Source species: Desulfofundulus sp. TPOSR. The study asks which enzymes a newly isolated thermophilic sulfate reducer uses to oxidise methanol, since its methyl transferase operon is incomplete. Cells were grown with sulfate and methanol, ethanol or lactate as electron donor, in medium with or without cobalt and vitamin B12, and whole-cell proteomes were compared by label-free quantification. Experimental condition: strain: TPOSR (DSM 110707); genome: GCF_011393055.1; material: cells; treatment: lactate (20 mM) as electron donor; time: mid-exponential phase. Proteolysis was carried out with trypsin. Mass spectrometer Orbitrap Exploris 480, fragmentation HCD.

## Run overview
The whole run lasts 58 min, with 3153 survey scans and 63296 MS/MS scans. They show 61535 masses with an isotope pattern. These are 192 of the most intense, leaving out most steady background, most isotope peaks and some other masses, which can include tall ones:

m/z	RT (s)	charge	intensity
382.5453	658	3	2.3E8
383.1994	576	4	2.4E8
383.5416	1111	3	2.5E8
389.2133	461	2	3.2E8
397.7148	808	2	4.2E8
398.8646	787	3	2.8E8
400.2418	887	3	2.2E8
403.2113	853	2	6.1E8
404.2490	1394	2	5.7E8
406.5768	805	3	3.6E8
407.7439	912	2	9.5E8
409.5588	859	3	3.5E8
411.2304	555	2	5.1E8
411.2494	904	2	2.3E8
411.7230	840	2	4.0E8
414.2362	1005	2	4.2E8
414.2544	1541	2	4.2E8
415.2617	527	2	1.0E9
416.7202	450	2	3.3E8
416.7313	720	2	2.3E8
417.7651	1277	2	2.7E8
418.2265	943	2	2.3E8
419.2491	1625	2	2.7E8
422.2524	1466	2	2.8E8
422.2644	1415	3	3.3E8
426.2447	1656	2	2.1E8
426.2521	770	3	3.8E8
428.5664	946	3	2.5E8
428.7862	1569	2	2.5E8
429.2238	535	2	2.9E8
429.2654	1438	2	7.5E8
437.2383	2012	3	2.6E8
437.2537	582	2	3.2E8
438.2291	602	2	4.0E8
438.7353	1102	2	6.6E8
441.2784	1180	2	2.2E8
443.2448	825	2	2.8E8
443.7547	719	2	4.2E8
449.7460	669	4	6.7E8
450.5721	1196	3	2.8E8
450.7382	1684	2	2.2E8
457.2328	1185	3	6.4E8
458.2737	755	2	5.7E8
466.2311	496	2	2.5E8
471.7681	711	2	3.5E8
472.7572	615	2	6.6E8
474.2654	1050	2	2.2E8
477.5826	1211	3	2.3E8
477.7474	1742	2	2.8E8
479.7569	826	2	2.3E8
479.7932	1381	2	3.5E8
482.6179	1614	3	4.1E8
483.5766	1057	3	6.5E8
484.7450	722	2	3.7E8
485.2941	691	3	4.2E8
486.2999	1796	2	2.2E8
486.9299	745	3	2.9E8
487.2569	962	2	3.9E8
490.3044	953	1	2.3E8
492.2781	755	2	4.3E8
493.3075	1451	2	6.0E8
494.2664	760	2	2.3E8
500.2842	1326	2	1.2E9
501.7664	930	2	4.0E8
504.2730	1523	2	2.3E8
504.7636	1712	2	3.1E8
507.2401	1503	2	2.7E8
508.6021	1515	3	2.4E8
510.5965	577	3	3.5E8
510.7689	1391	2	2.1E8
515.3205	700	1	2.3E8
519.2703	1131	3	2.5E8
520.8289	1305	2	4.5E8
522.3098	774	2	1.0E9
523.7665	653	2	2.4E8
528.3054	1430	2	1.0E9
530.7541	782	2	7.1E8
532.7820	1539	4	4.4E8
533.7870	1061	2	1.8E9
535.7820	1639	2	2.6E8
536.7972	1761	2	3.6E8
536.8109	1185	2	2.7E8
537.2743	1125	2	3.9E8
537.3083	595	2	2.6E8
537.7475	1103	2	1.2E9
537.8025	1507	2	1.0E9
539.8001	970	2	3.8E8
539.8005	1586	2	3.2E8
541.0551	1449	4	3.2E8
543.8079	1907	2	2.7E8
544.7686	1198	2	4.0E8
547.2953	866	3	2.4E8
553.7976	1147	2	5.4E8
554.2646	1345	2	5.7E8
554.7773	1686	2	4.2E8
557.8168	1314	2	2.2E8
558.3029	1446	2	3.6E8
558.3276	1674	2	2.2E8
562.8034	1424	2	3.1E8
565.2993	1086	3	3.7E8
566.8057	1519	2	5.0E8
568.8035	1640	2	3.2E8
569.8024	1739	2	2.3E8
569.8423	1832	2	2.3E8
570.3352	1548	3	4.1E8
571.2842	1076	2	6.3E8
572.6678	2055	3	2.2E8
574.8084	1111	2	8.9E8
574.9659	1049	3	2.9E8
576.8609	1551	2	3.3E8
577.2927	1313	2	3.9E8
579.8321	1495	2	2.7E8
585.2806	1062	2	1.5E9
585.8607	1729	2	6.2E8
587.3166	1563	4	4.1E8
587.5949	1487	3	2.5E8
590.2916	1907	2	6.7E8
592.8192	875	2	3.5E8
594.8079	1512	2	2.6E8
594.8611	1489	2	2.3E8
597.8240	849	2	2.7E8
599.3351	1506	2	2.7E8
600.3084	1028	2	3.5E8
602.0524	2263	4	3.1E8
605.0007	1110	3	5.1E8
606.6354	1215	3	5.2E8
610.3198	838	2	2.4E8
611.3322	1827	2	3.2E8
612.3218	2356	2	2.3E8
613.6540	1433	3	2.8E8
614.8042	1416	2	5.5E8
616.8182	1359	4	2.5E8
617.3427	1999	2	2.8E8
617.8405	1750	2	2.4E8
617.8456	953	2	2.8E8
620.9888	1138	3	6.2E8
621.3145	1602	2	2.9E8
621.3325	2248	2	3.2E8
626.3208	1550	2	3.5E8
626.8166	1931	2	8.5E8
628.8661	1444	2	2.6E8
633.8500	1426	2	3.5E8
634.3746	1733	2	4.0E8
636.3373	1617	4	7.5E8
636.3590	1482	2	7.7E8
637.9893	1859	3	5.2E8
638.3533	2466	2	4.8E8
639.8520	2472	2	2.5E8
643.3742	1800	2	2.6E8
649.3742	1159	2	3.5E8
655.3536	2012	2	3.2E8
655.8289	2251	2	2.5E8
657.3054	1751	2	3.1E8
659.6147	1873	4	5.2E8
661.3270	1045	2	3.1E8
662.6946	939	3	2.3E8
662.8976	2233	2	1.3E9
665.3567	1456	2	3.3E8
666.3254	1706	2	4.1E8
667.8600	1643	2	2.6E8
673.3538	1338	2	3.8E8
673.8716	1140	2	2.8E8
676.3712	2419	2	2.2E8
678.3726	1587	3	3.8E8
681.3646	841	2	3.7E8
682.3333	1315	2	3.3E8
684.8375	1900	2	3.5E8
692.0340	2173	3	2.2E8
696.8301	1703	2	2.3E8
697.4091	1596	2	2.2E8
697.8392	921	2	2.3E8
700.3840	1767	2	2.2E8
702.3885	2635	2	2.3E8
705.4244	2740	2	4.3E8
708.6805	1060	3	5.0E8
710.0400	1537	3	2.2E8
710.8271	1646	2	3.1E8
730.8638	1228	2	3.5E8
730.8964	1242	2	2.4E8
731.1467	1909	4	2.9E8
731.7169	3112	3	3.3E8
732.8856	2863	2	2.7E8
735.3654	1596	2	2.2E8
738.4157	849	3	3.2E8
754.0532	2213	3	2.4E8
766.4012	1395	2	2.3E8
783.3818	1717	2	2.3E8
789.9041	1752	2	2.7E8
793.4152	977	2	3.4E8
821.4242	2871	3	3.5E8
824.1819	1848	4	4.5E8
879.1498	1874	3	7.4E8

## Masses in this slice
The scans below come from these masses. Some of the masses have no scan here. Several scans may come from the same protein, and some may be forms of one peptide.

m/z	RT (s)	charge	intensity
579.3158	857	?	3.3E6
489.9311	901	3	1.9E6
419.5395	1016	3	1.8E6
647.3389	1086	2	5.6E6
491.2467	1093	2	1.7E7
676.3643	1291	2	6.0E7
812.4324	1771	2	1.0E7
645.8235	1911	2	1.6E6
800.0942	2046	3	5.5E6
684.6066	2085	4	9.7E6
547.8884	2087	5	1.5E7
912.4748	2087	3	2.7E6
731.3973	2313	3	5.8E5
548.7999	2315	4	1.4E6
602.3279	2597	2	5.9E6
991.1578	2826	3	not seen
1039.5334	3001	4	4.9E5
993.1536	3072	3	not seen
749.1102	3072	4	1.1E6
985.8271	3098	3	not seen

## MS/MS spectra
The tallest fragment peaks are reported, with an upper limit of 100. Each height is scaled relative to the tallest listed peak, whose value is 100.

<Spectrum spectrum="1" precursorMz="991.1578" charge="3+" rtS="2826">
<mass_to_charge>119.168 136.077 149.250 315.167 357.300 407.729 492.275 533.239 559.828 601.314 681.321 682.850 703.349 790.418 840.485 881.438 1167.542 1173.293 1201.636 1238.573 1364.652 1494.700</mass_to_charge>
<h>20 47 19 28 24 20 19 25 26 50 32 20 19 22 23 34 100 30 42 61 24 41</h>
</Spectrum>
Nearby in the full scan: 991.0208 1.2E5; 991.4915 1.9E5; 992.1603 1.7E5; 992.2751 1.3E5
Assigned peaks:
681.321 → y5
881.438 → y7
1167.542 → y10
1238.573 → y11
1494.700 → y14
315.167 → b4
533.239 → b6
703.349 → b8
1201.636 → b13
136.077 → Imm-Y
Likeliest peptide: SGAVAM[Oxidation]GLSAINLYIGQAAGDNTVEDYVR
ID confidence: 0.90

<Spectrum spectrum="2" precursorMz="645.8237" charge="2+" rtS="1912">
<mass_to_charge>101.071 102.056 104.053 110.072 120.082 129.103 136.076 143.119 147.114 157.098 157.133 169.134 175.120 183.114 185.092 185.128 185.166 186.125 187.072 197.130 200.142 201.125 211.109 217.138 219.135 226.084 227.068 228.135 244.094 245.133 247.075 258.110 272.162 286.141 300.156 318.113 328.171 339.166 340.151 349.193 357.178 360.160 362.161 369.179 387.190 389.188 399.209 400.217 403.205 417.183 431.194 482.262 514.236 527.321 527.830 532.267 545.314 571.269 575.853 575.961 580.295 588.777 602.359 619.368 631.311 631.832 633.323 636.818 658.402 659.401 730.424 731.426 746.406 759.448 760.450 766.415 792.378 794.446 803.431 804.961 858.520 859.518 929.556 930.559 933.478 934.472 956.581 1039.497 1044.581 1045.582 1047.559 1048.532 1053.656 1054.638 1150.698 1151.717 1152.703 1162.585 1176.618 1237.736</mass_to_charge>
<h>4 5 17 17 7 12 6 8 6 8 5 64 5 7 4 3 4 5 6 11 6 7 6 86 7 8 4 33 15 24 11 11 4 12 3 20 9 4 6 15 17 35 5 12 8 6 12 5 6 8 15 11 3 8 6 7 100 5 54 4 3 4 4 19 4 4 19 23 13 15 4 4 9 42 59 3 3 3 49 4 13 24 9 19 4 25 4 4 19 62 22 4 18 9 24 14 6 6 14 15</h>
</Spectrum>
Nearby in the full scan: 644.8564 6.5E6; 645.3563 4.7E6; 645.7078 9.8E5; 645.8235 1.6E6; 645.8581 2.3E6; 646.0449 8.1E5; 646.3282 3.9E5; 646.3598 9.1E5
Assigned peaks:
532.267 → y4
633.323 → y5
746.406 → y6
803.431 → y7
934.472 → y8
1047.559 → y9
1162.585 → y10
244.094 → b2
357.178 → b3
226.084 → b2-18
227.068 → b2-17
339.166 → b3-18
340.151 → b3-17
571.269 → b10-18(2+)
101.071 → a1
636.818 → parent-18(2+)
102.056 → Imm-E
104.053 → Imm-M
Likeliest peptide: QDLMGITREDL
ID confidence: 0.99

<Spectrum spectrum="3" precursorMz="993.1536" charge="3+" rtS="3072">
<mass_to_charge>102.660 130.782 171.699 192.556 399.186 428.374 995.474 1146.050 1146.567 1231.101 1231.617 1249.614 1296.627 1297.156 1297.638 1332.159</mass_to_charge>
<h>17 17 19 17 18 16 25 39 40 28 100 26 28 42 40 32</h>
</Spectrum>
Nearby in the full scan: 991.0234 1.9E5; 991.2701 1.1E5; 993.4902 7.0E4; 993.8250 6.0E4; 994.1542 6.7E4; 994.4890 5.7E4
Assigned peaks:
995.474 → y8
1146.050 → y21(2+)
1231.101 → y23(2+)
1296.627 → y24(2+)
1332.159 → y25(2+)
Likeliest peptide: SGAVAMGLSAINLYIGQAAGDNTVEDYVR, carrying a sodium ion in place of a proton (+21.982 Da) at an undetermined site
ID confidence: 0.40

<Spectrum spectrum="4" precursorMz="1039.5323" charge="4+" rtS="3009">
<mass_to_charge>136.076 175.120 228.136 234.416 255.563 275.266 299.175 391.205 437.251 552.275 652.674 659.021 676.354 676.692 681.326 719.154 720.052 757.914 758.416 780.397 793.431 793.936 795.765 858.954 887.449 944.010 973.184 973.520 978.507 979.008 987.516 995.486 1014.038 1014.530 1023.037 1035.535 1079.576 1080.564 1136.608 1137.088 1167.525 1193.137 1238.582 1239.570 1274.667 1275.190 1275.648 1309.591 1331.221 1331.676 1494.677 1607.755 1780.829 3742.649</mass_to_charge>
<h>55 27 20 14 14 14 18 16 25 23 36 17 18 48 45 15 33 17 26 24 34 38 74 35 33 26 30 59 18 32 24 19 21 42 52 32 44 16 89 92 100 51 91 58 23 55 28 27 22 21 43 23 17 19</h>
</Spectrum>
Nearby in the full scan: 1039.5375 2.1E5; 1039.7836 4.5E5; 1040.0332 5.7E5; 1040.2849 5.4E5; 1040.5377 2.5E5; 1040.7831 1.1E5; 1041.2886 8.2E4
Relative to scan 1, this peptide measures about 1183.65 Da heavier. The peaks in common include that scan's y5, y10, y11 and y14.
Assigned peaks:
175.120 → y1
437.251 → y3
552.275 → y4
681.326 → y5
780.397 → y6
995.486 → y8
1167.525 → y10
1238.582 → y11
1309.591 → y12
1494.677 → y14
1607.755 → y15
757.914 → b15(2+)
793.431 → b16(2+)
858.954 → b17(2+)
887.449 → b18(2+)
944.010 → b19(2+)
987.516 → b20(2+)
1023.037 → b21(2+)
1079.576 → b22(2+)
720.052 → b22(3+)
1136.608 → b23(2+)
1193.137 → b24(2+)
795.765 → b24(3+)
1274.667 → b25(2+)
1331.221 → b26(2+)
973.184 → b29(3+)
978.507 → b20-18(2+)
979.008 → b20-17(2+)
1014.038 → b21-18(2+)
1014.530 → b21-17(2+)
228.136 → IN internal
299.175 → AIN internal
136.076 → Imm-Y
758.416 → b15(2+) M+1
793.936 → b16(2+) M+1
973.520 → b29(3+) M+1
Likeliest peptide: VTLVDKAAMDRSGAVAMGLSAINLYIGQAAGDNTVEDYVR
ID confidence: 0.99

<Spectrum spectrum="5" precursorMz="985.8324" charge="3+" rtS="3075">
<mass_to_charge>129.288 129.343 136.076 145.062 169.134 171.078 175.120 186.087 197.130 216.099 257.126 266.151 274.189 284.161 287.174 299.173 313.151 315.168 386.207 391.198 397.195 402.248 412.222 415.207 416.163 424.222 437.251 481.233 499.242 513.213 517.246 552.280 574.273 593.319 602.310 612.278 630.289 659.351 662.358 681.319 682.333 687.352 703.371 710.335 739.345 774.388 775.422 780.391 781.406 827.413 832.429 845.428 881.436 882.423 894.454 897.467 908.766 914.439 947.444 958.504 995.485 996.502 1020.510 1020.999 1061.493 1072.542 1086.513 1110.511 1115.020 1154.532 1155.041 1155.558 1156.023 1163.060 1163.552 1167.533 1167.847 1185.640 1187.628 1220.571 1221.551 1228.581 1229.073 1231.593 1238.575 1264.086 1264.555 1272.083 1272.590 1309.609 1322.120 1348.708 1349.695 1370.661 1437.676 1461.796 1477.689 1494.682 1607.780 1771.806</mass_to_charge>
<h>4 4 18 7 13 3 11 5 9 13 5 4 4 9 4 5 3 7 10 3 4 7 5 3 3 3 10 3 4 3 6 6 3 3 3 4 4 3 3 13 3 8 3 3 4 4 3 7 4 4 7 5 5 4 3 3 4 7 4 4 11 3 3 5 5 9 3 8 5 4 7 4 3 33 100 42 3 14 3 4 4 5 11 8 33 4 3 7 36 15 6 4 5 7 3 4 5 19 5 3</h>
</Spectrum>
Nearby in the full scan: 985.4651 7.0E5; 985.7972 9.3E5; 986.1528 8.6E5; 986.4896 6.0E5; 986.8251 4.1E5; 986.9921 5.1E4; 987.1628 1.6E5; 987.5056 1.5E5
Against scan 1, this peptide measures about 15.98 Da lighter. Shared peaks include scan 1's b4, y5, y7, y10, y11 and y14. Moved by the same mass: that scan's b13 to 1185.640.
Assigned peaks:
175.120 → y1
274.189 → y2
437.251 → y3
552.280 → y4
681.319 → y5
780.391 → y6
881.436 → y7
995.485 → y8
1110.511 → y9
1167.533 → y10
1238.575 → y11
1309.609 → y12
1437.676 → y13
1494.682 → y14
1607.780 → y15
145.062 → b2
216.099 → b3
315.168 → b4
386.207 → b5
517.246 → b6
574.273 → b7
687.352 → b8
774.388 → b9
845.428 → b10
958.504 → b11
1072.542 → b12
1185.640 → b13
1348.708 → b14
1461.796 → b15
1220.571 → y11-18
1221.551 → y11-17
710.335 → y13-18(2+)
1477.689 → y14-17
739.345 → y14-17(2+)
499.242 → b6-18
827.413 → b10-18
287.174 → a4
186.087 → GQ internal
257.126 → GQA internal
299.173 → AIN internal
391.198 → NLY internal
136.076 → Imm-Y
Likeliest peptide: SGAVAMGLSAINLYIGQAAGDNTVEDYVR
ID confidence: 0.90

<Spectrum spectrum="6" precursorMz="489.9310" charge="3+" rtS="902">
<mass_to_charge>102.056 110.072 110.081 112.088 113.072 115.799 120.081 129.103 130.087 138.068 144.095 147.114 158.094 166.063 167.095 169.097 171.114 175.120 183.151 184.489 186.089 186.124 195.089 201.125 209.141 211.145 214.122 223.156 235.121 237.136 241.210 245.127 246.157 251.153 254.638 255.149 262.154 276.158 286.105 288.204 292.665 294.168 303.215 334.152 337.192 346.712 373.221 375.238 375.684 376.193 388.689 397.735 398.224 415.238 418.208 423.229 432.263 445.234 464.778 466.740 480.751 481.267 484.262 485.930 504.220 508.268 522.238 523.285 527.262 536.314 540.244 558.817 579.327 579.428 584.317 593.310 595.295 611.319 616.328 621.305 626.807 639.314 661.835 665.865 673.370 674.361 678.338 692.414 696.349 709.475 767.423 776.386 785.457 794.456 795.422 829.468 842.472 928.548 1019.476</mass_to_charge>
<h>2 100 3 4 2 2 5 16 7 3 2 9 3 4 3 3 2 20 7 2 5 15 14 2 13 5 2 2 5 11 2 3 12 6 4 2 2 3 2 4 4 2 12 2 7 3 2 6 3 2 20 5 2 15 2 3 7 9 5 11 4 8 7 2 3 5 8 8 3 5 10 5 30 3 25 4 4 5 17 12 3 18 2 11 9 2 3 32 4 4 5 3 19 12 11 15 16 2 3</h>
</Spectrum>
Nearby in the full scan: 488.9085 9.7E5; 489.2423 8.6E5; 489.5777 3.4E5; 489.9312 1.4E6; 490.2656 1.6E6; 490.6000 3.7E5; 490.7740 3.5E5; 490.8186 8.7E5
Assigned peaks: no ion series assigned
Likeliest peptide: no reliable match

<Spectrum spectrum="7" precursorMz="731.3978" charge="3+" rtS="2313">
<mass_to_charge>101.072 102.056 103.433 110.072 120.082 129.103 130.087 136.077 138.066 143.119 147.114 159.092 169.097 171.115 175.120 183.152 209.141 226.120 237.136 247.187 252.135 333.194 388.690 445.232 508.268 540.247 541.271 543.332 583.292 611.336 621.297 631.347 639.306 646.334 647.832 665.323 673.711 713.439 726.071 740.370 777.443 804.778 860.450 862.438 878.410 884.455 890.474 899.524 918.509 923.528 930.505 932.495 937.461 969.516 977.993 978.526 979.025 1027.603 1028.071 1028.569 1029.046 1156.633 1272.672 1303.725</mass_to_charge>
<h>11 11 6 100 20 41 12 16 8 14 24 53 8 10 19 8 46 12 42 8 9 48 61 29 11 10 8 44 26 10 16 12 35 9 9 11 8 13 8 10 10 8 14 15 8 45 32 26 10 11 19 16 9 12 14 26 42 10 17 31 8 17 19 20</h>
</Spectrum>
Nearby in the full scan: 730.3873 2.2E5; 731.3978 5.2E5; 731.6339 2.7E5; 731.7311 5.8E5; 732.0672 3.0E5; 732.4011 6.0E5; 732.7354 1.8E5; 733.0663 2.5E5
Assigned peaks:
147.114 → y1
333.194 → y2
543.332 → y4
713.439 → y6
899.524 → y7
1027.603 → y8
1156.633 → y9
1303.725 → y10
777.443 → y12(2+)
978.526 → y16(2+)
1028.071 → y17(2+)
237.136 → b2
540.247 → b5
639.306 → b6
388.690 → b7(2+)
445.232 → b8(2+)
583.292 → b10(2+)
740.370 → b12(2+)
930.505 → b16(2+)
129.103 → y1-18
130.087 → y1-17
969.516 → y16-18(2+)
621.297 → b6-18
209.141 → a2
143.119 → GL-28 internal
171.115 → GL internal
102.056 → Imm-E
110.072 → Imm-H
120.082 → Imm-F
159.092 → Imm-W
979.025 → y16(2+) M+1
1028.569 → y17(2+) M+1
Likeliest peptide: HVDSTVHLFEKWGLPIWK
ID confidence: 0.99

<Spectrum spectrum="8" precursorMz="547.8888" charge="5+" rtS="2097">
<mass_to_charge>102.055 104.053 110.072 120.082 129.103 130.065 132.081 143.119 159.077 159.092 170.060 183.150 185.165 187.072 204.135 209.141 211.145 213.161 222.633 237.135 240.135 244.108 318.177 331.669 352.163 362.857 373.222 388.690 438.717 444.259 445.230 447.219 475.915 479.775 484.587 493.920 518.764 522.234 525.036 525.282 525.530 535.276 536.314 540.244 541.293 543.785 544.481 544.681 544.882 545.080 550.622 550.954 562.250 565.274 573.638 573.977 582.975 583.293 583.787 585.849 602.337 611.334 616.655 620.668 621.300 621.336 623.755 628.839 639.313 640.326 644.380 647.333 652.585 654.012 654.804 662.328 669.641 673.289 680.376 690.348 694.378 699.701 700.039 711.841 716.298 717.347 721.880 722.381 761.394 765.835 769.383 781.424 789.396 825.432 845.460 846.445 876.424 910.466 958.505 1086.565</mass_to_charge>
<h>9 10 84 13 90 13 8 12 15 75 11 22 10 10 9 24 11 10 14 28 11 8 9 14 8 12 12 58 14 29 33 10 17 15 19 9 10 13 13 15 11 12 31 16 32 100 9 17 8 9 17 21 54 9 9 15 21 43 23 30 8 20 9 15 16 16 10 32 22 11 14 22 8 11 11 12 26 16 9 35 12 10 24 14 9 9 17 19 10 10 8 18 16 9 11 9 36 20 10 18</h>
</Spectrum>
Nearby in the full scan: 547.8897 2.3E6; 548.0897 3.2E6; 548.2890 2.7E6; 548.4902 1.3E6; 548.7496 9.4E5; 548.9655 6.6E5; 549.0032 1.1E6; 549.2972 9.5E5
Relative to scan 7, the neutral mass is about 543.24 Da heavier. Recurring here: that scan's b2, b5, b6, b7(2+), b8(2+) and b10(2+). Shifted by that mass: that scan's y1 to 690.348 (y6 here), y2 to 876.424 (y7 here), y4 to 1086.565 (y9 here).
Assigned peaks:
204.135 → y2
318.177 → y3
447.219 → y4
562.250 → y5
690.348 → y6
876.424 → y7
438.717 → y7(2+)
1086.565 → y9
543.785 → y9(2+)
362.857 → y9(3+)
628.839 → y11(2+)
721.880 → y12(2+)
654.012 → y16(3+)
699.701 → y17(3+)
237.135 → b2
352.163 → b3
540.244 → b5
639.313 → b6
388.690 → b7(2+)
445.230 → b8(2+)
518.764 → b9(2+)
583.293 → b10(2+)
647.333 → b11(2+)
493.920 → b12(3+)
825.432 → b14(2+)
550.622 → b14(3+)
582.975 → b15(3+)
620.668 → b16(3+)
129.103 → y1-18
535.276 → y9-17(2+)
522.234 → b5-18
621.300 → b6-18
209.141 → a2
544.481 → parent-17(5+)
183.150 → LP-28 internal
211.145 → LP internal
244.108 → WG internal
102.055 → Imm-E
110.072 → Imm-H
120.082 → Imm-F
159.092 → Imm-W
544.681 → parent-17(5+) M+1
544.882 → parent-17(5+) M+2
545.080 → parent-17(5+) M+3
550.954 → b14(3+) M+1
722.381 → y12(2+) M+1
Likeliest peptide: HVDSTVHLFEKWGLPIWKDENGK
ID confidence: 0.99

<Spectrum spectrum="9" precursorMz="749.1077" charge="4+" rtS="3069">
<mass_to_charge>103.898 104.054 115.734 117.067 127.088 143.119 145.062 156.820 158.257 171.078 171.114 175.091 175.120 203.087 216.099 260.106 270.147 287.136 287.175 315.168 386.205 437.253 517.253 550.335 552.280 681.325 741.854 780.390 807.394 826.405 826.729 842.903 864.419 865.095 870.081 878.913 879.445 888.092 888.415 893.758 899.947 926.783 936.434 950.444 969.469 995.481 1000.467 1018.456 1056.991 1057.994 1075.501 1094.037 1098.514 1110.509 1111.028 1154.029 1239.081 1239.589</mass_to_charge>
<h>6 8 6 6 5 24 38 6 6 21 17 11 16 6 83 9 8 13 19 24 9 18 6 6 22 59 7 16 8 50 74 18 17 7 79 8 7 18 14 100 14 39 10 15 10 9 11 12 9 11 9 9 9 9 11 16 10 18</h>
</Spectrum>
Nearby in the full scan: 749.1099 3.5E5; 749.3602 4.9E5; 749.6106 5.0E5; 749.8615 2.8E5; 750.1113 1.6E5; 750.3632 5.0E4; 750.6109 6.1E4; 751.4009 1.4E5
Relative to scan 5, this peptide measures about 37.93 Da heavier. Recurring here: scan 5's b5, b6, y1, y3, y4, y5, y6 and y8.
Assigned peaks:
175.120 → y1
437.253 → y3
552.280 → y4
681.325 → y5
780.390 → y6
995.481 → y8
1018.456 → y18(2+)
1110.509 → y20(2+)
1154.029 → y21(2+)
1239.081 → y23(2+)
145.062 → b2
216.099 → b3
315.168 → b4
386.205 → b5
517.253 → b6
864.419 → y7-17
117.067 → a2
287.175 → a4
260.106 → AMG internal
104.054 → Imm-M
1239.589 → y23(2+) M+1
Likeliest peptide: SGAVAMGLSAINLYIGQAAGDNTVEDYVR with a calcium ion in place of two protons (+37.947 Da); the site is not settled
ID confidence: 0.90

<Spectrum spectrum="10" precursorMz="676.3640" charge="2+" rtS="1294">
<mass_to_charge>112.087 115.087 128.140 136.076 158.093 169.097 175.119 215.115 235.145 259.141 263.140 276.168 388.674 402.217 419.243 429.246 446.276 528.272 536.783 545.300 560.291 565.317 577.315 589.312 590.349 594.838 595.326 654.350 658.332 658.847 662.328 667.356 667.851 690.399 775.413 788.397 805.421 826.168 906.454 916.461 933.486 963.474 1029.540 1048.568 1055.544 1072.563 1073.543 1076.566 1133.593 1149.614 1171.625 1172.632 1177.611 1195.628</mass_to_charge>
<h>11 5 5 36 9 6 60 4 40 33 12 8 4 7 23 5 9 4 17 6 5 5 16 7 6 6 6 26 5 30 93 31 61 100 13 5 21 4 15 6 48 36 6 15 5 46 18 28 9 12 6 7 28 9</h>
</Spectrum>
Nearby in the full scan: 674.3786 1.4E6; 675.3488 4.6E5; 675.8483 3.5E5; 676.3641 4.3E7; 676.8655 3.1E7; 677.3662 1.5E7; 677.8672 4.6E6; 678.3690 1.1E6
Assigned peaks:
175.119 → y1
276.168 → y2
446.276 → y4
577.315 → y5
690.399 → y6
805.421 → y7
933.486 → y8
545.300 → y9(2+)
594.838 → y10(2+)
263.140 → b2
419.243 → b3
662.328 → b5
775.413 → b6
906.454 → b7
963.474 → b8
1076.566 → b9
1177.611 → b10
589.312 → b10(2+)
158.093 → y1-17
259.141 → y2-17
429.246 → y4-17
560.291 → y5-17
788.397 → y7-17
916.461 → y8-17
1072.563 → y9-17
536.783 → y9-17(2+)
1171.625 → y10-17
402.217 → b3-17
235.145 → a2
1048.568 → a9
1149.614 → a10
667.356 → parent-18(2+)
667.851 → parent-17(2+)
112.087 → Imm-R-17
136.076 → Imm-Y
1172.632 → y10-17 M+1
Likeliest peptide: YVRQDLMGITR
ID confidence: 0.99

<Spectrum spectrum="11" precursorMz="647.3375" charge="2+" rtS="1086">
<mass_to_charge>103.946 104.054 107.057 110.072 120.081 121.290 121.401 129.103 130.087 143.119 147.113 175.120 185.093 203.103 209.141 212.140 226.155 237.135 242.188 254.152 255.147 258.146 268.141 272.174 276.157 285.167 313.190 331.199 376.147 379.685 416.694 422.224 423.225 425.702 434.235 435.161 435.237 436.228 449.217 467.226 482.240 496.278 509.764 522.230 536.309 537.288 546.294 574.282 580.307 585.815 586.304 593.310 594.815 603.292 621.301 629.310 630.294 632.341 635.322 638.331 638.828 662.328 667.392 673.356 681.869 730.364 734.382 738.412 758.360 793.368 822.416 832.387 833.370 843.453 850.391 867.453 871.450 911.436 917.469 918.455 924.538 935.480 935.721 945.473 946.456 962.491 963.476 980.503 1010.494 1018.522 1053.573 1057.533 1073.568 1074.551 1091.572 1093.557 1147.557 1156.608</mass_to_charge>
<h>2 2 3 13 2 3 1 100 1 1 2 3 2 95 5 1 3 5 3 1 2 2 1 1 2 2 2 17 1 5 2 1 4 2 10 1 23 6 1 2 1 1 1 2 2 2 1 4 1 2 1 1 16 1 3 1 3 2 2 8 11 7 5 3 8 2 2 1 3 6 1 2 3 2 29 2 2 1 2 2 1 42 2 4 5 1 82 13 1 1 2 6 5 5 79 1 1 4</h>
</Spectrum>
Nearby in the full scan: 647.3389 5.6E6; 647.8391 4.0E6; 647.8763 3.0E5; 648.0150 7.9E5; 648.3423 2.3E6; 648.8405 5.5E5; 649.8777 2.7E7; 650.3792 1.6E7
Assigned peaks:
147.113 → y1
276.157 → y2
423.225 → y3
536.309 → y4
1057.533 → y9
1156.608 → y10
237.135 → b2
522.230 → b5
621.301 → b6
758.360 → b7
379.685 → b7(2+)
871.450 → b8
436.228 → b8(2+)
1018.522 → b9
509.764 → b9(2+)
1147.557 → b10
574.282 → b10(2+)
129.103 → y1-18
130.087 → y1-17
258.146 → y2-18
603.292 → b6-18
209.141 → a2
593.310 → a6
730.364 → a7
843.453 → a8
638.331 → parent-18(2+)
638.828 → parent-17(2+)
110.072 → Imm-H
120.081 → Imm-F
Likeliest peptide: HVDST[Dehydrated]VHLFEK
ID confidence: 0.15
Alternative assignments: HVD[Dehydrated]STVHLFEK (prob. 0.10); HVDS[Dehydrated]TVHLFEK (prob. 0.10)
These differ only in where the modification sits.

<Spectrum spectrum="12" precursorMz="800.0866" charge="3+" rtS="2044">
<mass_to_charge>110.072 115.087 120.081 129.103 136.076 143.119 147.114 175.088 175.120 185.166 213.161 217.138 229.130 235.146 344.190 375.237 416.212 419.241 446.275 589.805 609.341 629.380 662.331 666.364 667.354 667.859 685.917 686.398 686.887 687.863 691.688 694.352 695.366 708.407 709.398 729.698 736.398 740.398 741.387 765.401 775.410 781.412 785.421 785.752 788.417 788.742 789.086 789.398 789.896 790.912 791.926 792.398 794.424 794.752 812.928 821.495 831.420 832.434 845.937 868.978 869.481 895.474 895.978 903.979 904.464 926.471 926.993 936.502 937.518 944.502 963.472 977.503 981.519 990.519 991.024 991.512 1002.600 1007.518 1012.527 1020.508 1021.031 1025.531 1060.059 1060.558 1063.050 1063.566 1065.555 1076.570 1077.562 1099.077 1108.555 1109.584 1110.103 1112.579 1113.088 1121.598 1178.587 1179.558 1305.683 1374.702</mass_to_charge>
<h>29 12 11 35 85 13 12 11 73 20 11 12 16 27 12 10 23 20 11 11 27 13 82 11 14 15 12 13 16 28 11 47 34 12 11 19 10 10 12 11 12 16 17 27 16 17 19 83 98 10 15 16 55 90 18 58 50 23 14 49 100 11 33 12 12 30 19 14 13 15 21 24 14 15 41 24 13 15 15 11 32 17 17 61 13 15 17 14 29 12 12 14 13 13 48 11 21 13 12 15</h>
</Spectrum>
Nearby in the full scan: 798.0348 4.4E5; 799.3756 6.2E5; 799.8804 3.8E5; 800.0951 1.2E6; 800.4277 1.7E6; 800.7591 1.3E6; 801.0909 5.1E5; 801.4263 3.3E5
Relative to scan 10, this peptide measures about 1046.52 Da heavier. The peaks in common include scan 10's b3, b5, b6, b8, b9 and y1. Moved by the same mass, divided by the ion's charge: scan 10's b10(2+) to 1112.579 (b19(2+) here).
Assigned peaks:
175.120 → y1
446.275 → y4
609.341 → y5
708.407 → y6
821.495 → y7
936.502 → y8
1065.555 → y9
868.978 → y15(2+)
926.471 → y16(2+)
990.519 → y17(2+)
419.241 → b3
662.331 → b5
775.410 → b6
963.472 → b8
1076.570 → b9
667.354 → b11(2+)
789.398 → b13(2+)
845.937 → b14(2+)
895.474 → b15(2+)
1020.508 → b17(2+)
1112.579 → b19(2+)
229.130 → y2-17
1305.683 → y11-17
709.398 → y12-18(2+)
981.519 → y17-18(2+)
1060.059 → y18-17(2+)
1109.584 → y19-17(2+)
235.146 → a2
794.424 → parent-17(3+)
136.076 → Imm-Y
667.859 → b11(2+) M+1
789.896 → b13(2+) M+1
794.752 → parent-17(3+) M+1
869.481 → y15(2+) M+1
Likeliest peptide: YVRQDLMGITREDLVYSIAR
ID confidence: 0.90

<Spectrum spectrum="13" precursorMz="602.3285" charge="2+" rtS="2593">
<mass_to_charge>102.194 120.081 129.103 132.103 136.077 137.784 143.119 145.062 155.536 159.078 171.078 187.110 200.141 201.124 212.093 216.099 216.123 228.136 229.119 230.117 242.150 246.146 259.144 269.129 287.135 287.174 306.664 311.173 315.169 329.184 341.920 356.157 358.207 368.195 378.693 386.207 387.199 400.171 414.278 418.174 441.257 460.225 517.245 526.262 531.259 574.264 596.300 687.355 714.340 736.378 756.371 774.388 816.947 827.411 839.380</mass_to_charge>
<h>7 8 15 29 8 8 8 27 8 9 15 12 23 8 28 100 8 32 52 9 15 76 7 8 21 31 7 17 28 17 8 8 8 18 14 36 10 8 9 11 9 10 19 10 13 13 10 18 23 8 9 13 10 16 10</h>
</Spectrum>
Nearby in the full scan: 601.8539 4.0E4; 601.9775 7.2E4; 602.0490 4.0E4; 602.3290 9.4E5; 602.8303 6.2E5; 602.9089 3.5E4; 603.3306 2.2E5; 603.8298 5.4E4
Against scan 5, this peptide measures about 1751.83 Da lighter. Shared peaks include that scan's b2, b3, b4, b5, b6, b7, b8 and b9.
Assigned peaks:
132.103 → y1
246.146 → y2
145.062 → b2
216.099 → b3
315.169 → b4
386.207 → b5
517.245 → b6
574.264 → b7
687.355 → b8
774.388 → b9
228.136 → y2-18
229.119 → y2-17
368.195 → b5-18
756.371 → b9-18
827.411 → b10-18
287.174 → a4
159.078 → SA internal
201.124 → LS internal
242.150 → AVA internal
329.184 → GLSA internal
Likeliest peptide: SGAVAMGLSAINL
ID confidence: 0.99

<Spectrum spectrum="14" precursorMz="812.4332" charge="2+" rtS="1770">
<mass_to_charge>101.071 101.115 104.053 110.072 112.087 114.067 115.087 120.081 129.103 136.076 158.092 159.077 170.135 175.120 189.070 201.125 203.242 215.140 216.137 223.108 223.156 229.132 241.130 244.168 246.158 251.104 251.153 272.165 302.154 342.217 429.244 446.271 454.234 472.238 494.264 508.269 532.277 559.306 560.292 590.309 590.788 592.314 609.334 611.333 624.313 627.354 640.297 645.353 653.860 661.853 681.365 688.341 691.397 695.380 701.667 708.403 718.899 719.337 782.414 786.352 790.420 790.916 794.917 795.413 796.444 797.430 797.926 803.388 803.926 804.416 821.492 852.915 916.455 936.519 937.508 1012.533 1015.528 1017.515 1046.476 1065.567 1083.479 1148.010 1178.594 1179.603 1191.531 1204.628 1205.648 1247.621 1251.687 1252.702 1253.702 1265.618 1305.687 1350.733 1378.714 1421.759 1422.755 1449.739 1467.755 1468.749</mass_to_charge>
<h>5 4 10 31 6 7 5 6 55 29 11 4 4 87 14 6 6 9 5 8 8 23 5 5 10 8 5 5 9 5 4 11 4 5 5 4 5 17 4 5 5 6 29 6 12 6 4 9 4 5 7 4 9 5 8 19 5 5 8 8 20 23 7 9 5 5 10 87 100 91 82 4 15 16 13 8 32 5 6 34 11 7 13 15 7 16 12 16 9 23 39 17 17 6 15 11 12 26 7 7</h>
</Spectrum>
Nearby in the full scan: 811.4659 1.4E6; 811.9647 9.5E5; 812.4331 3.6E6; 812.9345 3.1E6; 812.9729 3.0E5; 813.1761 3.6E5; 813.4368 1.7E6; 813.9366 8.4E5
Relative to scan 12, this peptide measures about 774.39 Da lighter. Shared peaks include that scan's y1, y4, y5, y6, y7, y8 and y9. Moved by the same mass, divided by the ion's charge: scan 12's b15(2+) to 508.269 (b9(2+) here).
Assigned peaks:
175.120 → y1
246.158 → y2
446.271 → y4
609.334 → y5
708.403 → y6
821.492 → y7
936.519 → y8
1065.567 → y9
611.333 → y10(2+)
661.853 → y11(2+)
189.070 → b2
302.154 → b3
559.306 → b5
688.341 → b6
916.455 → b8
1015.528 → b9
508.269 → b9(2+)
1178.594 → b10
1265.618 → b11
1378.714 → b12
1449.739 → b13
158.092 → y1-17
229.132 → y2-17
342.217 → y3-17
429.244 → y4-17
592.314 → y5-17
1204.628 → y10-17
1305.687 → y11-17
786.352 → b7-17
1247.621 → b11-18
624.313 → b11-18(2+)
1421.759 → a13
803.926 → parent-17(2+)
201.125 → SI internal
215.140 → IT internal
223.108 → YS-28 internal
251.104 → YS internal
104.053 → Imm-M
112.087 → Imm-R-17
136.076 → Imm-Y
1179.603 → b10 M+1
1422.755 → a13 M+1
Likeliest peptide: MGITREDLVYSIAR
ID confidence: 0.99

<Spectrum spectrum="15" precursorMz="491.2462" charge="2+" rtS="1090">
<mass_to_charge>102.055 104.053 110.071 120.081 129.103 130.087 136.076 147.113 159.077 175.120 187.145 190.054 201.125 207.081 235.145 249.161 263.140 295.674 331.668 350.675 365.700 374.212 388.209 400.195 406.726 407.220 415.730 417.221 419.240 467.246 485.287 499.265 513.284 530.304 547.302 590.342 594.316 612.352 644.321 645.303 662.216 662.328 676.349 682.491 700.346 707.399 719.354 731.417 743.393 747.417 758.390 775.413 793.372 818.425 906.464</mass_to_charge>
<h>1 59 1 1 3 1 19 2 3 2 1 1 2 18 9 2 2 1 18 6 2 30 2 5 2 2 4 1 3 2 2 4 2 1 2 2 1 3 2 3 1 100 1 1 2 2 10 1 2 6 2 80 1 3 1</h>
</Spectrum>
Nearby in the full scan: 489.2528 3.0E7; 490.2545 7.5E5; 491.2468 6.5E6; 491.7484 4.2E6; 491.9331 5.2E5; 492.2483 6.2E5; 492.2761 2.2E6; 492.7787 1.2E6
Against scan 10, the neutral mass is about 370.24 Da lighter. The peaks in common include that scan's b2, b3, b5 and b6. Shifted by that mass: scan 10's y5 to 207.081 (y2 here).
Assigned peaks:
207.081 → y2
719.354 → y6
818.425 → y7
263.140 → b2
419.240 → b3
547.302 → b4
662.328 → b5
331.668 → b5(2+)
775.413 → b6
388.209 → b6(2+)
644.321 → b5-18
645.303 → b5-17
758.390 → b6-17
235.145 → a2
747.417 → a6
400.195 → RQD internal
499.265 → VRQD internal
513.284 → RQDL internal
104.053 → Imm-M
136.076 → Imm-Y
Likeliest peptide: YVRQDLMG
ID confidence: 0.99

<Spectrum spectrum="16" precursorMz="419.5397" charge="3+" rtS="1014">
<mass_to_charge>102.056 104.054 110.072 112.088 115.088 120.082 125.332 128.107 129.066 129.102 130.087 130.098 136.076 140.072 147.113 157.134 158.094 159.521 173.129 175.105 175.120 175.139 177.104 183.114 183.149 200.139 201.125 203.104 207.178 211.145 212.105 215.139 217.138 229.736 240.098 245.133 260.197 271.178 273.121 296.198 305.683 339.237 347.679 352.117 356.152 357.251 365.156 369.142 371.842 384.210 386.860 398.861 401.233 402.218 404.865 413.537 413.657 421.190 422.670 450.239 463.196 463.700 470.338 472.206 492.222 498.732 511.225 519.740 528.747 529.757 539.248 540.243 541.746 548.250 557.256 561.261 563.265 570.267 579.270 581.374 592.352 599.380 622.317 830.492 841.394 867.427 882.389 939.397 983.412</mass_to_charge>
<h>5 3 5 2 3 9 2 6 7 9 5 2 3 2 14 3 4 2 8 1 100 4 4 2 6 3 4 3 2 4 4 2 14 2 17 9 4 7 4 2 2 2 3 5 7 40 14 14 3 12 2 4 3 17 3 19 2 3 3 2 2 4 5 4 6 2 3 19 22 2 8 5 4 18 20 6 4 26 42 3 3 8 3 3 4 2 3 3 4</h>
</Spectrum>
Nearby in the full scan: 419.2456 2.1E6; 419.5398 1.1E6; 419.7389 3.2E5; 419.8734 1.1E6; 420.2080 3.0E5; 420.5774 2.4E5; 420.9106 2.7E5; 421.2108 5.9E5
Assigned peaks:
175.120 → y1
421.190 → y3
492.222 → y4
563.265 → y5
422.670 → y7(2+)
472.206 → y8(2+)
528.747 → y9(2+)
579.270 → y10(2+)
201.125 → b2
347.679 → b6(2+)
541.746 → b10(2+)
158.094 → y1-17
273.121 → y2-17
413.657 → y7-18(2+)
463.196 → y8-18(2+)
519.740 → y9-18(2+)
570.267 → y10-18(2+)
183.114 → b2-18
296.198 → b3-18
548.250 → b5-18
173.129 → a2
413.537 → parent-18(3+)
200.139 → KA internal
215.139 → TL internal
271.178 → KAA internal
402.218 → KAAM internal
104.054 → Imm-M
112.088 → Imm-R-17
Likeliest peptide: VTLVDKAAMDR with a calcium ion in place of two protons (+37.947 Da); the site is not settled
ID confidence: 0.90

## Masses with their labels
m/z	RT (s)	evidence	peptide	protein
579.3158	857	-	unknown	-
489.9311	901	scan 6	unknown	-
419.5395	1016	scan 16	VTLVDKAAMDR and a calcium ion in place of two protons (+37.947 Da), position not fixed by the fragments	Adenylylsulfate reductase subunit A (A0A1M6L506)
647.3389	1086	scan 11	HVDST[Dehydrated]VHLFEK (only a guess)	Adenylylsulfate reductase subunit A (A0A1M6L506), if the peptide is right
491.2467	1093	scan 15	YVRQDLMG	Adenylylsulfate reductase subunit A (A0A1M6L506)
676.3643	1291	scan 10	YVRQDLMGITR	Adenylylsulfate reductase subunit A (A0A1M6L506)
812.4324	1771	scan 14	MGITREDLVYSIAR	Adenylylsulfate reductase subunit A (A0A1M6L506)
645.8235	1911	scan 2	QDLMGITREDL	Adenylylsulfate reductase subunit A (A0A1M6L506)
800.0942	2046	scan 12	YVRQDLMGITREDLVYSIAR	Adenylylsulfate reductase subunit A (A0A1M6L506)
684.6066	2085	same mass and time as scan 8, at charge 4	HVDSTVHLFEKWGLPIWKDENGK	Adenylylsulfate reductase subunit A (A0A1M6L506)
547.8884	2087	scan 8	HVDSTVHLFEKWGLPIWKDENGK	Adenylylsulfate reductase subunit A (A0A1M6L506)
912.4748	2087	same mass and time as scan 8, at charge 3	HVDSTVHLFEKWGLPIWKDENGK	Adenylylsulfate reductase subunit A (A0A1M6L506)
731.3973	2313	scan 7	HVDSTVHLFEKWGLPIWK	Adenylylsulfate reductase subunit A (A0A1M6L506)
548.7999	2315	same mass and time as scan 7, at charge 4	HVDSTVHLFEKWGLPIWK	Adenylylsulfate reductase subunit A (A0A1M6L506)
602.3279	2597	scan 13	SGAVAMGLSAINL	Adenylylsulfate reductase subunit A (A0A1M6L506)
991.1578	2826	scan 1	SGAVAM[Oxidation]GLSAINLYIGQAAGDNTVEDYVR	Adenylylsulfate reductase subunit A (A0A1M6L506)
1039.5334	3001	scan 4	VTLVDKAAMDRSGAVAMGLSAINLYIGQAAGDNTVEDYVR	Adenylylsulfate reductase subunit A (A0A1M6L506)
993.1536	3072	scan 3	SGAVAMGLSAINLYIGQAAGDNTVEDYVR with a sodium ion in place of a proton (+21.982 Da) (unlocalised) (only a guess)	Adenylylsulfate reductase subunit A (A0A1M6L506), if the peptide is right
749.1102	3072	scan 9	SGAVAMGLSAINLYIGQAAGDNTVEDYVR with a calcium ion in place of two protons (+37.947 Da); the site is not settled	Adenylylsulfate reductase subunit A (A0A1M6L506)
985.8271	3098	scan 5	SGAVAMGLSAINLYIGQAAGDNTVEDYVR	Adenylylsulfate reductase subunit A (A0A1M6L506)

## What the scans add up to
- Scans 1, 2, 4, 5, 7, 8, 9, 10, 12, 13, 14, 15 and 16: 11 peptides of Adenylylsulfate reductase subunit A (SAMN02745219_03058, A0A1M6L506, Desulfofundulus thermosubterraneus). These scans cover residues 40-122 of its 627 residues. Scans 3 and 11 may belong here too.